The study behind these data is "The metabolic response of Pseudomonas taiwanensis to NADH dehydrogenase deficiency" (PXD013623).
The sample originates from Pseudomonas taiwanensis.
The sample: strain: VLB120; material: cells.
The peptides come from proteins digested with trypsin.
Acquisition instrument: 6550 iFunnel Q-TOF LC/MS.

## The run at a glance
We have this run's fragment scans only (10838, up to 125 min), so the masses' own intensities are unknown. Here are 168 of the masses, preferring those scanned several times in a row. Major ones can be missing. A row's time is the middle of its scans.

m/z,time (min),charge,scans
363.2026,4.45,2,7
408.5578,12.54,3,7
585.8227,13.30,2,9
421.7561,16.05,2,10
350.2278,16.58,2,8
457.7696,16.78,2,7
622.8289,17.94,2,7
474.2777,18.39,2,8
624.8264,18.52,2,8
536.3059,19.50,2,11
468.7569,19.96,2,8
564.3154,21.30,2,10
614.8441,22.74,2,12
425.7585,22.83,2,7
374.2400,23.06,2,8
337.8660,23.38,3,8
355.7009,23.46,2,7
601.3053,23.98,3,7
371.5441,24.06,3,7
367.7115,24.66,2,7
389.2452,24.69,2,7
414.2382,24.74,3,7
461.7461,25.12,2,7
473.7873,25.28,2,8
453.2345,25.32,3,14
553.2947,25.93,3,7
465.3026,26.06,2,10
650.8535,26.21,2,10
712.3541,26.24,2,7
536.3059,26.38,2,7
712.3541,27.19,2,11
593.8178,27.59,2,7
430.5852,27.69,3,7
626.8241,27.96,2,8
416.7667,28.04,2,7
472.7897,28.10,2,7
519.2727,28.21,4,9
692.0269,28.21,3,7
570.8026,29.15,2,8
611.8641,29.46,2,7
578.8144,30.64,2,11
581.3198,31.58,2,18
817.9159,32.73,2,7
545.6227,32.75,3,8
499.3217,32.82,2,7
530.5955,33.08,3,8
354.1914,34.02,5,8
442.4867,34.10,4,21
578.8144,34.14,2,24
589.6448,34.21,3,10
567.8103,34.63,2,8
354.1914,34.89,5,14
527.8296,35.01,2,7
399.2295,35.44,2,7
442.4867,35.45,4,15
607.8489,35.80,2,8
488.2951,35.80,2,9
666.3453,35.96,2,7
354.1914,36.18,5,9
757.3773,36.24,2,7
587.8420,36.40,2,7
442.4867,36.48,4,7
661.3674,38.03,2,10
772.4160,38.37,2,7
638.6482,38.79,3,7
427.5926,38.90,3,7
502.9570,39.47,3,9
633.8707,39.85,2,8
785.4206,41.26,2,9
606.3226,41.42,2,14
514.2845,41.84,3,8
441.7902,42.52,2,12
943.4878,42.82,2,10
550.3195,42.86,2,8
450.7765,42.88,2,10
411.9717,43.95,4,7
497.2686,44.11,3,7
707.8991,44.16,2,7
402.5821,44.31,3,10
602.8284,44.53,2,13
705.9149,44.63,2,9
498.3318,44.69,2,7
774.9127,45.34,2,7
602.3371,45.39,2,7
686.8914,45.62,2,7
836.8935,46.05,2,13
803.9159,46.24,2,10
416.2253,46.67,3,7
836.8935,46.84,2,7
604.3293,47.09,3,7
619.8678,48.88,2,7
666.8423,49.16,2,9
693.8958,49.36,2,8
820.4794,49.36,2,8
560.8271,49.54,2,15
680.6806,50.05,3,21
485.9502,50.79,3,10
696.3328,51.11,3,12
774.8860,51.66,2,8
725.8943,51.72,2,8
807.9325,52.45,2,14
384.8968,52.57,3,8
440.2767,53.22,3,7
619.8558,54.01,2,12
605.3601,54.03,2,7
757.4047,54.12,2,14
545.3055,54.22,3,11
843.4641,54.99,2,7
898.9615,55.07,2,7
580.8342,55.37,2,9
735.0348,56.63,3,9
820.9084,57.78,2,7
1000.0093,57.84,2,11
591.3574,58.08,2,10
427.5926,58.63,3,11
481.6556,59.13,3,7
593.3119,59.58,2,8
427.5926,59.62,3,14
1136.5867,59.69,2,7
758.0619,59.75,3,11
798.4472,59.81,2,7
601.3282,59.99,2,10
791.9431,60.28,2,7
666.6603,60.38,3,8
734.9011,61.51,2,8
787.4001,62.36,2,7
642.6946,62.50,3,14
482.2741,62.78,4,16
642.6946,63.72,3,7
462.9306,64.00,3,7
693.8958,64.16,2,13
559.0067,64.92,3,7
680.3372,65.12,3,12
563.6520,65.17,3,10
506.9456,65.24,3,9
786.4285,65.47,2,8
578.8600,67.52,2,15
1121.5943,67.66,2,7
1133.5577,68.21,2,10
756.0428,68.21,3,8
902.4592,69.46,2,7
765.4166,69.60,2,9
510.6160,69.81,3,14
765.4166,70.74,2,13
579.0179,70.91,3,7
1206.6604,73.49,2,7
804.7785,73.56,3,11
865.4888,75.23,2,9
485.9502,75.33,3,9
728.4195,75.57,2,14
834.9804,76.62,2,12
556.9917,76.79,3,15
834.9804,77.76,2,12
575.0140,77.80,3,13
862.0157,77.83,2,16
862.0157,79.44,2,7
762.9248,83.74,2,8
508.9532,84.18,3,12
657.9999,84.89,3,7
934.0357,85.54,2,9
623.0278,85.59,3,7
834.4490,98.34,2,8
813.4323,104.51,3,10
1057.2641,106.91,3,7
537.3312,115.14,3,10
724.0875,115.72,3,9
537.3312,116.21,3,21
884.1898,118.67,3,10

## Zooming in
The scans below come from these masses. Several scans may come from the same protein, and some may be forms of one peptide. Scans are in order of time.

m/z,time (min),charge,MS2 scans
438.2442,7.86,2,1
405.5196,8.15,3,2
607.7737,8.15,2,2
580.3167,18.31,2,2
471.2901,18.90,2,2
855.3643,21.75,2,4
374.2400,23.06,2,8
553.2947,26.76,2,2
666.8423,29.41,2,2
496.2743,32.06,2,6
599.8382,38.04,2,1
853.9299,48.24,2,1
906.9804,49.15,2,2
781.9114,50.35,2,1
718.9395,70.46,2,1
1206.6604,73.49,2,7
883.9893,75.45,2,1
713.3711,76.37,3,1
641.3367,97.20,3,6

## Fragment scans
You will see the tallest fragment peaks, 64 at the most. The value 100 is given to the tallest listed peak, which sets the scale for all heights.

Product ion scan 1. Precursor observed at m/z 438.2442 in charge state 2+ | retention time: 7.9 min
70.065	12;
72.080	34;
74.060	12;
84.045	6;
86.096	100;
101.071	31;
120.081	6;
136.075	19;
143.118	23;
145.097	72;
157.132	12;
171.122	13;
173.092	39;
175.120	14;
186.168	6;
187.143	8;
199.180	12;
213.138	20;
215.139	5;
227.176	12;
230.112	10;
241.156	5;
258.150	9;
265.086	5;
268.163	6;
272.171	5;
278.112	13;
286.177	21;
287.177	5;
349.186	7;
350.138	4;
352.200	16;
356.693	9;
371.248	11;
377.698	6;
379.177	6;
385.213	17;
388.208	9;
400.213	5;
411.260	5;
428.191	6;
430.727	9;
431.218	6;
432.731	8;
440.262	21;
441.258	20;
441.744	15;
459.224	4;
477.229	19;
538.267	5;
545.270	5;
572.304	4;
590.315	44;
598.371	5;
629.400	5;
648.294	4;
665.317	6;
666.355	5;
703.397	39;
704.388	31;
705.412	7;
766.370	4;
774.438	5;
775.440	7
Proposed sequence: TAILSNEK [0.95]
Assigned peaks: a1 at 74.060, imm E-18 at 84.045, imm L/I at 86.096, a2 at 145.097, b2 at 173.092, int(IL-28) at 199.180, int(IL) at 227.176, y4-18(2+) at 230.112, b3-18 at 268.163, b3 at 286.177, y6(2+) at 352.200, y4-18 at 459.224, y4 at 477.229, y5-18 at 572.304, y5 at 590.315, y6 at 703.397, y7 at 774.438

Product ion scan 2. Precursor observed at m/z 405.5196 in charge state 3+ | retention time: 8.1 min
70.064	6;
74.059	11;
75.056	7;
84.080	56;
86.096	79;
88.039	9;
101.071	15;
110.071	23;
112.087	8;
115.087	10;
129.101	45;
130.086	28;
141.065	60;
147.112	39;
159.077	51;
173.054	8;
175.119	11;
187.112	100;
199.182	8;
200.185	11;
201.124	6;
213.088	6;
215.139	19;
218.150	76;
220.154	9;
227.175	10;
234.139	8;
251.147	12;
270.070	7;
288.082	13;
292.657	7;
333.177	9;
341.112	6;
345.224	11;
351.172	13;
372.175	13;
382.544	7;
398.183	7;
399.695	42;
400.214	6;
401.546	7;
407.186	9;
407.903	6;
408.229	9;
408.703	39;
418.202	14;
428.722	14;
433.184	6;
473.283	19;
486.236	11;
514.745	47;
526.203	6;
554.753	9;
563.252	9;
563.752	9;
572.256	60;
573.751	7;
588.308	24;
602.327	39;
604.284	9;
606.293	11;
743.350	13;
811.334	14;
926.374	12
Proposed sequence: ADGDLHC(cam)LDAK [0.99]
Assigned peaks: y1(2+) at 74.059, imm K-17 at 84.080, imm L/I at 86.096, imm D at 88.039, imm H at 110.071, y1-18 at 129.101, y1-17 at 130.086, y1 at 147.112, a2 at 159.077, int(DG) at 173.054, y2-17 at 201.124, y2 at 218.150, int(DGD) at 288.082, y3 at 333.177, b4-18 at 341.112, y6(2+) at 372.175, y7(2+) at 428.722, y8(2+) at 486.236, y9(2+) at 514.745, y10-18(2+) at 563.252, y10-17(2+) at 563.752, y10(2+) at 572.256, y5 at 606.293, y6 at 743.350

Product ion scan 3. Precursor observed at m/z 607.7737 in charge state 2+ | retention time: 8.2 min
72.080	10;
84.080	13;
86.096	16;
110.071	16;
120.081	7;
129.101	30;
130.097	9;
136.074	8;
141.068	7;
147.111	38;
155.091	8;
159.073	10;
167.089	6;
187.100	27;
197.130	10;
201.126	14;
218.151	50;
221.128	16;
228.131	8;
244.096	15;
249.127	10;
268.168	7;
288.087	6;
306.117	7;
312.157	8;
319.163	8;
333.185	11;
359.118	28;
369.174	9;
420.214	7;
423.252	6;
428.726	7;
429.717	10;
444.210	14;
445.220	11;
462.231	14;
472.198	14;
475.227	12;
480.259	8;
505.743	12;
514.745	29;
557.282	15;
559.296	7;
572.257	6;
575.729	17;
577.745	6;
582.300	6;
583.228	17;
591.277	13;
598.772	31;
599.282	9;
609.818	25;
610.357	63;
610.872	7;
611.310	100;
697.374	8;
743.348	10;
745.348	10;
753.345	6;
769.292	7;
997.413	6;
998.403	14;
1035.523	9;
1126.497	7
The same neutral mass as scan 2, at another charge and at about the same time. The peaks in common include that scan's y1, y2, y6, y7(2+), y9(2+) and y10(2+).
Proposed sequence: ADGDLHC(cam)LDAK [0.99]
Assigned peaks: imm K-17 at 84.080, imm L/I at 86.096, imm H at 110.071, y1-18 at 129.101, y1 at 147.111, y2-17 at 201.126, y2 at 218.151, b3 at 244.096, b4 at 359.118, y7-17(2+) at 420.214, y7(2+) at 428.726, a5 at 444.210, b5 at 472.198, y9-18(2+) at 505.743, y9(2+) at 514.745, y10(2+) at 572.257, prec-18(2+) at 598.772, y6 at 743.348, b7 at 769.292, b9 at 997.413, y10-17 at 1126.497

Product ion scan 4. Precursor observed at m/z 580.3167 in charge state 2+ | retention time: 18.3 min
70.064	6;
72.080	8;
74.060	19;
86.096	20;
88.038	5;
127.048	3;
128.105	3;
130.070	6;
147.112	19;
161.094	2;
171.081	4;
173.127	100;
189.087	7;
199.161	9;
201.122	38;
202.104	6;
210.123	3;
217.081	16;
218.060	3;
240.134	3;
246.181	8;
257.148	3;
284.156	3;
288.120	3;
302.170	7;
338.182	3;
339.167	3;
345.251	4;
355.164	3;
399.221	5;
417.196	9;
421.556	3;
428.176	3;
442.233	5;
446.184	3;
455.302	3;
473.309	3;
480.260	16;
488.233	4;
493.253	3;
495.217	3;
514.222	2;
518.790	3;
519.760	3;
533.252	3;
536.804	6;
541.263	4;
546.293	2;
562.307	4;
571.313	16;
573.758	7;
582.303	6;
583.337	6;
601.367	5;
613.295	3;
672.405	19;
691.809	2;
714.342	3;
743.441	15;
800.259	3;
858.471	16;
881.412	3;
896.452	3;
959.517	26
Proposed sequence: SLTDAAQQVVK [0.99]
Assigned peaks: imm V at 72.080, imm T at 74.060, imm L/I at 86.096, imm D at 88.038, y1 at 147.112, a2 at 173.127, int(TD-28) at 189.087, b2 at 201.122, int(TD) at 217.081, y2 at 246.181, b3-18 at 284.156, int(TDA) at 288.120, b3 at 302.170, y3 at 345.251, b4 at 417.196, y4 at 473.309, y9(2+) at 480.260, b5 at 488.233, y10(2+) at 536.804, b6-18 at 541.263, prec-18(2+) at 571.313, y5 at 601.367, y6 at 672.405, y7 at 743.441, y8 at 858.471, b9-18 at 896.452, y9 at 959.517

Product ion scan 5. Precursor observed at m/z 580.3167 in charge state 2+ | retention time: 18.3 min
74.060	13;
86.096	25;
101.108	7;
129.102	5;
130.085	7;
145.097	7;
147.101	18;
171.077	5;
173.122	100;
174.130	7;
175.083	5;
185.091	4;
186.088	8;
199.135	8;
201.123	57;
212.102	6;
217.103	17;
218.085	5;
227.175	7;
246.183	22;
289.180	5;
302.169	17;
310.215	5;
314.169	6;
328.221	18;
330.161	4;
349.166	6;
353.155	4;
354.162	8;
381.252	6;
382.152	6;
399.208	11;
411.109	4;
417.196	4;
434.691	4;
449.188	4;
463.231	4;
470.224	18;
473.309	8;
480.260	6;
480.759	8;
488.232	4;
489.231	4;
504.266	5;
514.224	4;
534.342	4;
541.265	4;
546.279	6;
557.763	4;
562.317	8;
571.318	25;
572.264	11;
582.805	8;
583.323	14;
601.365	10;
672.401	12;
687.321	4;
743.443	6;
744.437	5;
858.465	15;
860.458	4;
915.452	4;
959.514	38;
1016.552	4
The same precursor as scan 4 and at about the same time. Shared peaks include that scan's y2, y4, y5, y6, y7, y8, y9 and y9(2+).
Proposed sequence: SLTDAAQQVVK [0.99]
Assigned peaks: imm T at 74.060, imm L/I at 86.096, imm K at 101.108, y1-18 at 129.102, y1-17 at 130.085, b2 at 201.123, y2 at 246.183, b3 at 302.169, y3-17 at 328.221, b4 at 417.196, b5-18 at 470.224, y4 at 473.309, y9(2+) at 480.260, b5 at 488.232, b6-18 at 541.265, prec-18(2+) at 571.318, y5 at 601.365, y6 at 672.401, b7 at 687.321, y7 at 743.443, y8 at 858.465, y9 at 959.514

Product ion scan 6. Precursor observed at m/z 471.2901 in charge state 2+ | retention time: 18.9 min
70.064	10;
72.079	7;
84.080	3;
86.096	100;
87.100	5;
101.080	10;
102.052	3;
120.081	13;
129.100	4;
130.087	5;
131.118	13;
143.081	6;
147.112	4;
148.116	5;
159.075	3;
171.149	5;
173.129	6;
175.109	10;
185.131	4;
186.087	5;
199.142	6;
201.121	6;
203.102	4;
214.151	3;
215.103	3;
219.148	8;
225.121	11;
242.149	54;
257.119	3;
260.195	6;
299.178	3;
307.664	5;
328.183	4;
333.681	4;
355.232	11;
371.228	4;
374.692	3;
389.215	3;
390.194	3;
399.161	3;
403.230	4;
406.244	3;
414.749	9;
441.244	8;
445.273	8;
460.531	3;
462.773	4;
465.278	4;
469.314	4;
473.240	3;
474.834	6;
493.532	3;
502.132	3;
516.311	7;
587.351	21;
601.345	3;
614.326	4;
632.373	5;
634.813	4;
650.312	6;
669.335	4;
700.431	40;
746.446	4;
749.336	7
Proposed sequence: LQLAAGQLK [0.99]
Assigned peaks: imm K-17 at 84.080, imm L/I at 86.096, imm L/I iso1 at 87.100, y1-18 at 129.100, y1-17 at 130.087, int(AA) at 143.081, y1 at 147.112, int(GQ) at 186.087, a2 at 214.151, b2-17 at 225.121, b2 at 242.149, y2 at 260.195, b3 at 355.232, y3-17 at 371.228, y8(2+) at 414.749, y4 at 445.273, prec-17(2+) at 462.773, y5 at 516.311, y6 at 587.351, y7 at 700.431

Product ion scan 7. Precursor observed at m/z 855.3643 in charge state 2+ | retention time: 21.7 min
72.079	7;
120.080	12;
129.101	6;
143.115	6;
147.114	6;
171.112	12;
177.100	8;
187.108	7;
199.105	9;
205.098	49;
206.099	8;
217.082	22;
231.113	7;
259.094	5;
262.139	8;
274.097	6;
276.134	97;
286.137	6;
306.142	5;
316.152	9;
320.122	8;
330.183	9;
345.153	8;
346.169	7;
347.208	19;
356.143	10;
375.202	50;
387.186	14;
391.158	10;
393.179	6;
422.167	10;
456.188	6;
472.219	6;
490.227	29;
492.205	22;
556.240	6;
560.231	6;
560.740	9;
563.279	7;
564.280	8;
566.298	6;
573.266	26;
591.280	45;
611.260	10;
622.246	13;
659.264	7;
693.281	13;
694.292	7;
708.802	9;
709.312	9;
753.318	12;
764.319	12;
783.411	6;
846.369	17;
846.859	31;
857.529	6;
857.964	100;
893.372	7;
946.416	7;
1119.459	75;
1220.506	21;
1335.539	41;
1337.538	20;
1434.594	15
Proposed sequence: GFAVDTPEEAAEAC(cam)DK [0.99]
Assigned peaks: imm V at 72.079, imm F at 120.080, y1-18 at 129.101, y1 at 147.114, int(AV) at 171.112, a2 at 177.100, int(TP) at 199.105, b2 at 205.098, b2 iso1 at 206.099, int(DT) at 217.082, y2 at 262.139, b3 at 276.134, int(AVD) at 286.137, int(VDT) at 316.152, a4 at 347.208, int(PEE) at 356.143, b4 at 375.202, int(AVDT) at 387.186, y3 at 422.167, b5-18 at 472.219, b5 at 490.227, y10(2+) at 560.231, a6 at 563.279, b6-18 at 573.266, b6 at 591.280, y5 at 622.246, y12-18(2+) at 659.264, y6 at 693.281, y13-18(2+) at 708.802, y14(2+) at 753.318, y7 at 764.319, prec-18(2+) at 846.369, prec-17(2+) at 846.859, y8 at 893.372, b9 at 946.416, y10 at 1119.459, y11 at 1220.506, y12 at 1335.539, y13 at 1434.594

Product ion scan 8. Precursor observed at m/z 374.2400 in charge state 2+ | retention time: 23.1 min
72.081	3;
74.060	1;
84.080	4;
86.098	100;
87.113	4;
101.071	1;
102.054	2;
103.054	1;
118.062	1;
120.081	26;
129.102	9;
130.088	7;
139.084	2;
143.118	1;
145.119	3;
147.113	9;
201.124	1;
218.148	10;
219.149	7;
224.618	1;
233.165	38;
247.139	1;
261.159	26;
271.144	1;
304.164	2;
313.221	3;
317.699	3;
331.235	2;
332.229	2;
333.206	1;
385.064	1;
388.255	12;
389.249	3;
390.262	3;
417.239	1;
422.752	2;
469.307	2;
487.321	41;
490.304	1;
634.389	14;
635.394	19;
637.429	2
Proposed sequence: IFVGLAK [0.99]
Assigned peaks: imm V at 72.081, imm K-17 at 84.080, imm L/I at 86.098, imm F at 120.081, y1-18 at 129.102, y1-17 at 130.088, y1 at 147.113, y2-17 at 201.124, y2 at 218.148, a2 at 233.165, b2 at 261.159, int(FVG) at 304.164, y3-18 at 313.221, y6(2+) at 317.699, y3 at 331.235, a3 at 332.229, y4 at 388.255, y5 at 487.321, y6 at 634.389

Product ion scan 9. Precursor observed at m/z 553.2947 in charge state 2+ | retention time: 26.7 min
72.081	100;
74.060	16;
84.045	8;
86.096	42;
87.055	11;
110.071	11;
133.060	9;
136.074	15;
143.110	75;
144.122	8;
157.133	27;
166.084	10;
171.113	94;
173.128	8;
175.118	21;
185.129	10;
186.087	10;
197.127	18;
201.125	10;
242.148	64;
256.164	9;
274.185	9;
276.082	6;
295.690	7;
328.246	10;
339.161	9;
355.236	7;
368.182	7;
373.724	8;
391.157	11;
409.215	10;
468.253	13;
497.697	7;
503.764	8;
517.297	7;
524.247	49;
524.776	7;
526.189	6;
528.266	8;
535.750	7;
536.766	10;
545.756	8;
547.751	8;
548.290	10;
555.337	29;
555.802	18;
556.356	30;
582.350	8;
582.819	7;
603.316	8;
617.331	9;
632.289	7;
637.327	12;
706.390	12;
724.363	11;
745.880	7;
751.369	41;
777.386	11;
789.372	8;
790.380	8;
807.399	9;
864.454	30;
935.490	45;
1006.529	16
Proposed sequence: VAALNIDAYR [0.45]; VAALNLDAYR [0.45]
Leucine and isoleucine cannot be told apart here.
Assigned peaks, taking the likeliest candidate: imm V at 72.081, imm L/I at 86.096, imm N at 87.055, imm Y at 136.074, int(AL-28) at 157.133, b2 at 171.113, y1 at 175.118, int(AL) at 185.129, b3 at 242.148, int(AAL) at 256.164, b4 at 355.236, y3 at 409.215, y8(2+) at 468.253, y9(2+) at 503.764, y4 at 524.247, b6 at 582.350, y5 at 637.327, y6 at 751.369, y7 at 864.454, y8 at 935.490, y9 at 1006.529

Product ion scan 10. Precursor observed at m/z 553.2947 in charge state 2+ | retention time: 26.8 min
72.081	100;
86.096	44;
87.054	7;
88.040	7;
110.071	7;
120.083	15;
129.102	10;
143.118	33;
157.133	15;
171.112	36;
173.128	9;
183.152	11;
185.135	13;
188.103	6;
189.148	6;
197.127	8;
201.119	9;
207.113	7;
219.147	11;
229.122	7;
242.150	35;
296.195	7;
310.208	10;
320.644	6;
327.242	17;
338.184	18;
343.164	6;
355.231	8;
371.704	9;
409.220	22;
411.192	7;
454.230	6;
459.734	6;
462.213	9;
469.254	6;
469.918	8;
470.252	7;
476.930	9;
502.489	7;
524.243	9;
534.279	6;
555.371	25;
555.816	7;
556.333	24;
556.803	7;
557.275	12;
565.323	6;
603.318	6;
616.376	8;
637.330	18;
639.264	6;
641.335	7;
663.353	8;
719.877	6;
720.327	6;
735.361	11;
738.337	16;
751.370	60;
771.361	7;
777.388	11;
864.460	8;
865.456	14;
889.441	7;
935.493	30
Proposed sequence: VAALNIDAYR [0.45]; VAALNLDAYR [0.45]
Leucine and isoleucine cannot be told apart here.
Assigned peaks, taking the likeliest candidate: imm V at 72.081, imm L/I at 86.096, imm N at 87.054, imm D at 88.040, a2 at 143.118, b2 at 171.112, b3 at 242.150, a4 at 327.242, y2 at 338.184, int(NID) at 343.164, b4 at 355.231, y3 at 409.220, y8-17(2+) at 459.734, y4 at 524.243, y5 at 637.330, y6 at 751.370, y7 at 864.460, y8 at 935.493

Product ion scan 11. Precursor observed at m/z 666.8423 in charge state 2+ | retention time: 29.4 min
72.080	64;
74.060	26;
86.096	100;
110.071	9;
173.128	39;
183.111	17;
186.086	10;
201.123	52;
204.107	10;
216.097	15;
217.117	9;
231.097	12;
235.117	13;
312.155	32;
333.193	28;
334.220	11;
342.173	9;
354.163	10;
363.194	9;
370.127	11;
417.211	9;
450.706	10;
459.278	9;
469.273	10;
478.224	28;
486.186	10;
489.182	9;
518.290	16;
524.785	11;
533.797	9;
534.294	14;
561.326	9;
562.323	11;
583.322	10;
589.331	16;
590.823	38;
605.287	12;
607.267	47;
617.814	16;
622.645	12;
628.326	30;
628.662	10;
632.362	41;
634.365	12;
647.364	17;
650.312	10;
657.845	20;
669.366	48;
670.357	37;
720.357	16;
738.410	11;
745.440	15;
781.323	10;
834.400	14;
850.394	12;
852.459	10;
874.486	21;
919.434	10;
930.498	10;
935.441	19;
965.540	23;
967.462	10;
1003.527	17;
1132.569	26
Proposed sequence: VTEEEIAEVVSK [0.99]
Assigned peaks: imm V at 72.080, imm T at 74.060, imm L/I at 86.096, a2 at 173.128, b2-18 at 183.111, b2 at 201.123, y2-17 at 217.117, b3-18 at 312.155, int(TEEE) at 489.182, y5 at 561.326, y6 at 632.362, prec-18(2+) at 657.845, y7 at 745.440, y8 at 874.486, y9 at 1003.527, y10 at 1132.569

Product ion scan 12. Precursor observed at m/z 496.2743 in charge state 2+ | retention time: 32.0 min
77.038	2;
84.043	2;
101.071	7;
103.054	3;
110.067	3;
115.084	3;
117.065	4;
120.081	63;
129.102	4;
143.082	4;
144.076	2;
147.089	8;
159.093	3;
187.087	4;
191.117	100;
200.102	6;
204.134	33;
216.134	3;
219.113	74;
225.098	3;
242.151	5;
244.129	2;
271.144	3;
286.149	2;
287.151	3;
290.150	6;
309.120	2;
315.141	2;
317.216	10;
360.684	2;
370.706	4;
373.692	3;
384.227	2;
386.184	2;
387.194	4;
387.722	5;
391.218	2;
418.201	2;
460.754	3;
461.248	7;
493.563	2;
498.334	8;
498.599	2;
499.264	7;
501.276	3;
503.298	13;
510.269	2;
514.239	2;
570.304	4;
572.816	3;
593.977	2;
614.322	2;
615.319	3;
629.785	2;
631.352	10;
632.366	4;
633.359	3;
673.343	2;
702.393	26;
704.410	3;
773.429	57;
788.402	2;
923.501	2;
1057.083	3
Proposed sequence: AFAAQWLGK [0.90]
Assigned peaks: imm Q-17 at 84.043, imm Q at 101.071, imm F at 120.081, y1-18 at 129.102, int(AA) at 143.082, imm W at 159.093, a2 at 191.117, int(AQ) at 200.102, y2 at 204.134, b2 at 219.113, b3 at 290.150, y3 at 317.216, int(AQW) at 386.184, y8(2+) at 460.754, int(AQWL) at 499.264, y4 at 503.298, y5 at 631.352, y6 at 702.393, y7 at 773.429, b7 at 788.402

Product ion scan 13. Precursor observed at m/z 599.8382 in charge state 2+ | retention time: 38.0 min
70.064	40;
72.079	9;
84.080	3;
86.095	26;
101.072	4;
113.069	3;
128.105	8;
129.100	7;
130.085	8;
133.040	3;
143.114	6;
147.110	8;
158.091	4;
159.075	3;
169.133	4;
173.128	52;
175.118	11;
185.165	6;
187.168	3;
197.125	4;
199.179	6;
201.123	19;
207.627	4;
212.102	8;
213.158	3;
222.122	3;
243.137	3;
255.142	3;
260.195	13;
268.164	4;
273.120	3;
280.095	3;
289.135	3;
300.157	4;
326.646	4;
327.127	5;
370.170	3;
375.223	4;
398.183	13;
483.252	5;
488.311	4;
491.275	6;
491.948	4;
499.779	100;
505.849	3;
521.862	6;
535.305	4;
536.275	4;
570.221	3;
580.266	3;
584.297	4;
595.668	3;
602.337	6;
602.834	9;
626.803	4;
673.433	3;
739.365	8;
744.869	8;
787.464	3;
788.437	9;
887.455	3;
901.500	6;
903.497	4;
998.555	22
Proposed sequence: SLPNDALIDIK [0.99]
Assigned peaks: imm P at 70.064, imm K-17 at 84.080, imm L/I at 86.095, y1-17 at 130.085, y1 at 147.110, a2 at 173.128, b2 at 201.123, int(PN) at 212.102, y2 at 260.195, int(DAL) at 300.157, y3 at 375.223, y4 at 488.311, y9-17(2+) at 491.275, y9(2+) at 499.779, b6-18 at 580.266, y7 at 787.464, y8 at 901.500, y9 at 998.555

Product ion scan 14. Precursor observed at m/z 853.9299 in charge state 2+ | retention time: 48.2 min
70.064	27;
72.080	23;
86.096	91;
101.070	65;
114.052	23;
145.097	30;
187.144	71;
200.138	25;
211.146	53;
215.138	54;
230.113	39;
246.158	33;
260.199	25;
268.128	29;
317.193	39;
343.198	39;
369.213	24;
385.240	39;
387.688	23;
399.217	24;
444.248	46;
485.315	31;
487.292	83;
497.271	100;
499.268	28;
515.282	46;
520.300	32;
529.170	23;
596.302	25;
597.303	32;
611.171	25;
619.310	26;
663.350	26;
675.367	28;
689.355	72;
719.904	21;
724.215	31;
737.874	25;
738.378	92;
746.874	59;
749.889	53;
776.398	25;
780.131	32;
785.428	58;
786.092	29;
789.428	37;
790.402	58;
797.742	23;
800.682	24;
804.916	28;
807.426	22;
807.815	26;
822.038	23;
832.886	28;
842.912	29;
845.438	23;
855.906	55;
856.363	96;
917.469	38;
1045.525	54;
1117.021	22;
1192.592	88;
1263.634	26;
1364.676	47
Proposed sequence: TIQTAFQEVSDGLAAR [0.99]
Assigned peaks: imm V at 72.080, imm L/I at 86.096, imm Q at 101.070, a2 at 187.144, b2 at 215.138, int(QT) at 230.113, y2 at 246.158, y3 at 317.193, b3 at 343.198, b4 at 444.248, y5 at 487.292, b5-18 at 497.271, b5 at 515.282, y7 at 689.355, y14-18(2+) at 737.874, y14(2+) at 746.874, b7 at 790.402, y9 at 917.469, y10 at 1045.525, y11 at 1192.592, y12 at 1263.634, y13 at 1364.676

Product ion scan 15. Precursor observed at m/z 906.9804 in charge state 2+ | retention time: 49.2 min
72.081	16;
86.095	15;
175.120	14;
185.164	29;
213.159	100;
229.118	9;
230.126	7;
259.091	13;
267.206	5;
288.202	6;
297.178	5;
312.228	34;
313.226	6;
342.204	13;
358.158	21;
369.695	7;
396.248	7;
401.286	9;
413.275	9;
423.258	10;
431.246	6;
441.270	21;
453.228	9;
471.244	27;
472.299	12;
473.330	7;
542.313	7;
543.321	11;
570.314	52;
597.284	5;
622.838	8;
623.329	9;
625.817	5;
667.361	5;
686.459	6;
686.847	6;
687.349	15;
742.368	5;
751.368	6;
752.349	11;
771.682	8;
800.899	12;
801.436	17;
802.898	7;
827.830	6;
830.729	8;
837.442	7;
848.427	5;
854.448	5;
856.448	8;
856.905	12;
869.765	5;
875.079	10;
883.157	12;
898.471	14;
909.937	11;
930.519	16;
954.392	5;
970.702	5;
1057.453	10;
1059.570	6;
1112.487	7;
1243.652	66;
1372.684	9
Proposed sequence: VLVEEPSEEDTIAILR [0.99]
Assigned peaks: imm V at 72.081, imm L/I at 86.095, y1 at 175.120, a2 at 185.164, b2 at 213.159, int(VE) at 229.118, int(EE) at 259.091, y2 at 288.202, b3 at 312.228, int(LVE) at 342.204, int(VEE) at 358.158, y3 at 401.286, a4 at 413.275, b4-18 at 423.258, b4 at 441.270, int(LVEE) at 471.244, a5 at 542.313, b5 at 570.314, b6 at 667.361, y6 at 686.459, y12(2+) at 686.847, y13-18(2+) at 742.368, y13(2+) at 751.368, y14(2+) at 800.899, y15-18(2+) at 848.427, prec-17(2+) at 898.471, y8 at 930.519, y9 at 1059.570, y11 at 1243.652, y12 at 1372.684

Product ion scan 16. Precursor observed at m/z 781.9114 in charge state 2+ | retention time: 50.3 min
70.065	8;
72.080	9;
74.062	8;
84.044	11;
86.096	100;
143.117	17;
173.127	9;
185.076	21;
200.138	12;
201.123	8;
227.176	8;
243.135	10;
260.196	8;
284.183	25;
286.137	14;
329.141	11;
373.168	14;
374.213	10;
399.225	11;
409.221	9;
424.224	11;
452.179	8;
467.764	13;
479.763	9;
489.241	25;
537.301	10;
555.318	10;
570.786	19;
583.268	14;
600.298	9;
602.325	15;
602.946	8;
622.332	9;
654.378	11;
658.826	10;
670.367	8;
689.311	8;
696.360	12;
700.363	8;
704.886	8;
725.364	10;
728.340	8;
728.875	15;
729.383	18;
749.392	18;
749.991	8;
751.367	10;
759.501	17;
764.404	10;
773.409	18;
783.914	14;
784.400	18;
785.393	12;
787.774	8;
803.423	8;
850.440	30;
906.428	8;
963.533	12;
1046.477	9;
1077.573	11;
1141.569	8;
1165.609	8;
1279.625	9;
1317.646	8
Proposed sequence: IGIDSNLTFLDAQR [0.99]
Assigned peaks: imm Q-17 at 84.044, imm L/I at 86.096, a2 at 143.117, int(GID) at 286.137, int(GIDS) at 373.168, y3 at 374.213, b4 at 399.225, y4 at 489.241, b6-17 at 583.268, b6 at 600.298, y5 at 602.325, b7-17 at 696.360, y13(2+) at 725.364, y6 at 749.392, y7 at 850.440, y8 at 963.533, y9 at 1077.573, y11 at 1279.625

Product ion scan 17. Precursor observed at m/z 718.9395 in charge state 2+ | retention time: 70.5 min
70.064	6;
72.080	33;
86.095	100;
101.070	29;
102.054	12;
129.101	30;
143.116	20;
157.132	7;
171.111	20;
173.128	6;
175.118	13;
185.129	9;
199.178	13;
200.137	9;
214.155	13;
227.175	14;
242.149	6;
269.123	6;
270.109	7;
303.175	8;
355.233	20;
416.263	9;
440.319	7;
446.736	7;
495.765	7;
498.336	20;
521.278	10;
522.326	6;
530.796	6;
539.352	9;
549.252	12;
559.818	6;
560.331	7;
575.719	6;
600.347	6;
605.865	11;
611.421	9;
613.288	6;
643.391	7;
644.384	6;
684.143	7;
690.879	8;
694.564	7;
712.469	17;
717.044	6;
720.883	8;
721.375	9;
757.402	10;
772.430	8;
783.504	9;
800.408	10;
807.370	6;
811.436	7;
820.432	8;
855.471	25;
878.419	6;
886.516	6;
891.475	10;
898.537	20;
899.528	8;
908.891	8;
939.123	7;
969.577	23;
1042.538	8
Proposed sequence: LLQLADATLPLLR [0.99]
Assigned peaks: imm P at 70.064, imm L/I at 86.095, imm Q at 101.070, y1 at 175.118, a2 at 199.178, b2 at 227.175, b3 at 355.233, y4 at 498.336, b5-17 at 522.326, b5 at 539.352, y11(2+) at 605.865, y5 at 611.421, y6 at 712.469, y7 at 783.504, y8 at 898.537, y9 at 969.577

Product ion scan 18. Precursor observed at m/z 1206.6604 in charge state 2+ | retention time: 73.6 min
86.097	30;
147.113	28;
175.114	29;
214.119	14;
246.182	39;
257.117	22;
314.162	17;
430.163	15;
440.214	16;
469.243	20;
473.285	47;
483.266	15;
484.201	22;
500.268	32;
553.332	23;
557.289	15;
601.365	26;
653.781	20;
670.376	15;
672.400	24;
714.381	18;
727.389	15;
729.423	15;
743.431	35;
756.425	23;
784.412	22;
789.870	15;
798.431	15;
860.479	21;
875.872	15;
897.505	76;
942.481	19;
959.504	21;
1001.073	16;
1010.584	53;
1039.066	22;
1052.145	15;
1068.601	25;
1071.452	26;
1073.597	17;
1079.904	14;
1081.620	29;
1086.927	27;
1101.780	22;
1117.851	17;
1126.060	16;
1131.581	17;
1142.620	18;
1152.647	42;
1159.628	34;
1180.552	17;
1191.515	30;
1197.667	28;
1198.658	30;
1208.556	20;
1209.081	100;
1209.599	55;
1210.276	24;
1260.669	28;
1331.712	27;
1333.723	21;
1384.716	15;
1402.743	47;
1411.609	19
Relative to scan 4, the neutral mass is about 1252.69 Da heavier. Recurring here: scan 4's y1, y2, y5, y6, y7 and y9.
Proposed sequence: VLAESGLNIIAATSLTDAAQQVVK [0.99]
Assigned peaks: imm L/I at 86.097, y1 at 147.113, y2 at 246.182, b5 at 500.268, b6 at 557.289, y5 at 601.365, b7 at 670.376, y6 at 672.400, y7 at 743.431, a8 at 756.425, b8 at 784.412, b9 at 897.505, y9-17 at 942.481, y9 at 959.504, b10 at 1010.584, b11 at 1081.620, b12 at 1152.647, y11 at 1159.628, prec-18(2+) at 1197.667, y12 at 1260.669, y13 at 1331.712, y14-18 at 1384.716, y14 at 1402.743

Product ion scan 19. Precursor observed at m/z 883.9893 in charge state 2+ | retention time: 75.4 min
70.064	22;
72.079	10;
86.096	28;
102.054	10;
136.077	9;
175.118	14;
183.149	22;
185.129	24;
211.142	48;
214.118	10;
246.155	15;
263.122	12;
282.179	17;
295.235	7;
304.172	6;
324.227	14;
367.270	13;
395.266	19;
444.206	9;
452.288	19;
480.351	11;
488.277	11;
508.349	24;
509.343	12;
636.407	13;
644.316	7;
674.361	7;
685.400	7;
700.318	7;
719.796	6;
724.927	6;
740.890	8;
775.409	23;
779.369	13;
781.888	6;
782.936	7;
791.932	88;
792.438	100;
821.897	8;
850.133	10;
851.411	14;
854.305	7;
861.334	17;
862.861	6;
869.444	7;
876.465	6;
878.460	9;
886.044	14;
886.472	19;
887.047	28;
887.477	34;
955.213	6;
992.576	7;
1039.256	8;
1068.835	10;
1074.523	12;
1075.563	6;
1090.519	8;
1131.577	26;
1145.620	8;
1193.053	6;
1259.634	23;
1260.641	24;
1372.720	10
Proposed sequence: LAPLLQGDALTWLEAR [0.99]
Assigned peaks: imm P at 70.064, imm L/I at 86.096, imm E at 102.054, y1 at 175.118, b2 at 185.129, y2 at 246.155, b3 at 282.179, int(PLL) at 324.227, a4 at 367.270, b4 at 395.266, int(PLLQ) at 452.288, a5 at 480.351, y4 at 488.277, b5 at 508.349, b6 at 636.407, y5 at 674.361, y6 at 775.409, y14(2+) at 791.932, y14(2+) iso1 at 792.438, b10 at 992.576, y10 at 1131.577, y11 at 1259.634, y11 iso1 at 1260.641, y12 at 1372.720

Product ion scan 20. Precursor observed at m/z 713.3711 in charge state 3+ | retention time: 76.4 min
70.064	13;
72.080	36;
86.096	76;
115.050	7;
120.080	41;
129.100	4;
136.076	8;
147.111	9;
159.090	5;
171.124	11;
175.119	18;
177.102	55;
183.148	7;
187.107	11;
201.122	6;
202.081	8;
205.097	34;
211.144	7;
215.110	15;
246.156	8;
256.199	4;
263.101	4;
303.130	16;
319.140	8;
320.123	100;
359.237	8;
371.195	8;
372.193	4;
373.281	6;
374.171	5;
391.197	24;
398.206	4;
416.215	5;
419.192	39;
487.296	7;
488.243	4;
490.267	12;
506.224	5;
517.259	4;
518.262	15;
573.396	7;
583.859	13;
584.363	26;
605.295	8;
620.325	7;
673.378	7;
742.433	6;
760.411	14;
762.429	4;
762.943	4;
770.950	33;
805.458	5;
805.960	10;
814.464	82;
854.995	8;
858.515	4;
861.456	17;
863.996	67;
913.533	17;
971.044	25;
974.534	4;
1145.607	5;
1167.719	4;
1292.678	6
Proposed sequence: SNTLTESIFGNLTSWQIAR [0.90]
Assigned peaks: imm L/I at 86.096, imm F at 120.080, imm W at 159.090, y1 at 175.119, b2 at 202.081, y2 at 246.156, b3 at 303.130, int(FGN) at 319.140, y3 at 359.237, y6-17(2+) at 372.193, b4-18 at 398.206, b4 at 416.215, y4 at 487.296, b5 at 517.259, y5 at 673.378, y6 at 760.411, y7 at 861.456, y8 at 974.534, y10 at 1145.607, y11 at 1292.678

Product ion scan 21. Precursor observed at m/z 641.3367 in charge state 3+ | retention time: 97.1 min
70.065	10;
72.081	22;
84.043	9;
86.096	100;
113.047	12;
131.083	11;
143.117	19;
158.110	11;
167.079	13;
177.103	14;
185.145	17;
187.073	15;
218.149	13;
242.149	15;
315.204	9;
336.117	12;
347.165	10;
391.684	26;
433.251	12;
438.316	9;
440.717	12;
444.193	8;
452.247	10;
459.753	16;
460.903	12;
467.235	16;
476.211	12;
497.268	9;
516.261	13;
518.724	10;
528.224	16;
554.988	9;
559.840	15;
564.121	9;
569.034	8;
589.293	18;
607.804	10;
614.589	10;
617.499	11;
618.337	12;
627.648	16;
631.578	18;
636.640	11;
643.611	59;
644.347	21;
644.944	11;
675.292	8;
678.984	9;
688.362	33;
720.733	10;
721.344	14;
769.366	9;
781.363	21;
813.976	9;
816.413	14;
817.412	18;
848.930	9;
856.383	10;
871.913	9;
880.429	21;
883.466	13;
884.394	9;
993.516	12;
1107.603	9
Proposed sequence: AHPDVFNVLLQVLEDGR [0.99]
Assigned peaks: imm P at 70.065, imm V at 72.081, imm E-18 at 84.043, imm L/I at 86.096, y3 at 347.165, b8(2+) at 440.717, y4 at 476.211, b9(2+) at 497.268, y5 at 589.293, y6 at 688.362, b7 at 781.363, y7 at 816.413, b8 at 880.429, b9 at 993.516

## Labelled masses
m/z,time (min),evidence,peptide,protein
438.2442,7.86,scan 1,TAILSNEK,dnaN
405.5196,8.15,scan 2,ADGDLHC(cam)LDAK,sucC
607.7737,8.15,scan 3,ADGDLHC(cam)LDAK,sucC
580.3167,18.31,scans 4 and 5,SLTDAAQQVVK,sucC
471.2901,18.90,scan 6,LQLAAGQLK,dnaN
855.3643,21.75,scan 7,GFAVDTPEEAAEAC(cam)DK,sucC
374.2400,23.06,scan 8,IFVGLAK,sucC
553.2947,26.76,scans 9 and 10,VAALNIDAYR (I or L uncertain),adeC
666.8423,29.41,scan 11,VTEEEIAEVVSK,clpB
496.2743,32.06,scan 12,AFAAQWLGK,sucC
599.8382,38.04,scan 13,SLPNDALIDIK,dnaN
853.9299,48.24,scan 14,TIQTAFQEVSDGLAAR,adeC
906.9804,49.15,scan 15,VLVEEPSEEDTIAILR,clpB
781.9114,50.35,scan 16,IGIDSNLTFLDAQR,adeC
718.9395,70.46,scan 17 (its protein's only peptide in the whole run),LLQLADATLPLLR,HTH-type transcriptional regulator MetR (A0ABR6VCQ9) (rests on one peptide)
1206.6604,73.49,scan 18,VLAESGLNIIAATSLTDAAQQVVK,sucC
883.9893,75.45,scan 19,LAPLLQGDALTWLEAR,Aminopeptidase P family protein (A0ABR6VDQ1)
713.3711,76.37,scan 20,SNTLTESIFGNLTSWQIAR,accA
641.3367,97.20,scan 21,AHPDVFNVLLQVLEDGR,clpB

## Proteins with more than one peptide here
- Scans 1, 6 and 13: 3 peptides of Beta sliding clamp (dnaN, A0ABR6V6H7). These scans cover residues 81-91, 271-278 and 284-292 of its 367 residues.
- Scans 2, 3, 4, 5, 7, 8, 12 and 18: 6 peptides of Succinate--CoA ligase [ADP-forming] subunit beta (sucC, A0ABR6V294). These scans cover residues 22-37, 71-79, 180-186, 205-215 and 360-383 of its 388 residues.
- Scans 9, 10, 14 and 16: 3 peptides of AdeC/AdeK/OprM family multidrug efflux complex outer membrane factor (adeC, A0ABR6V8R8). These scans cover residues 81-90, 377-392 and 422-435 of its 484 residues.
- Scans 11, 15 and 21: 3 peptides of Chaperone protein ClpB (clpB, A0ABR6V857). These scans cover residues 336-351, 531-542 and 682-698 of its 854 residues.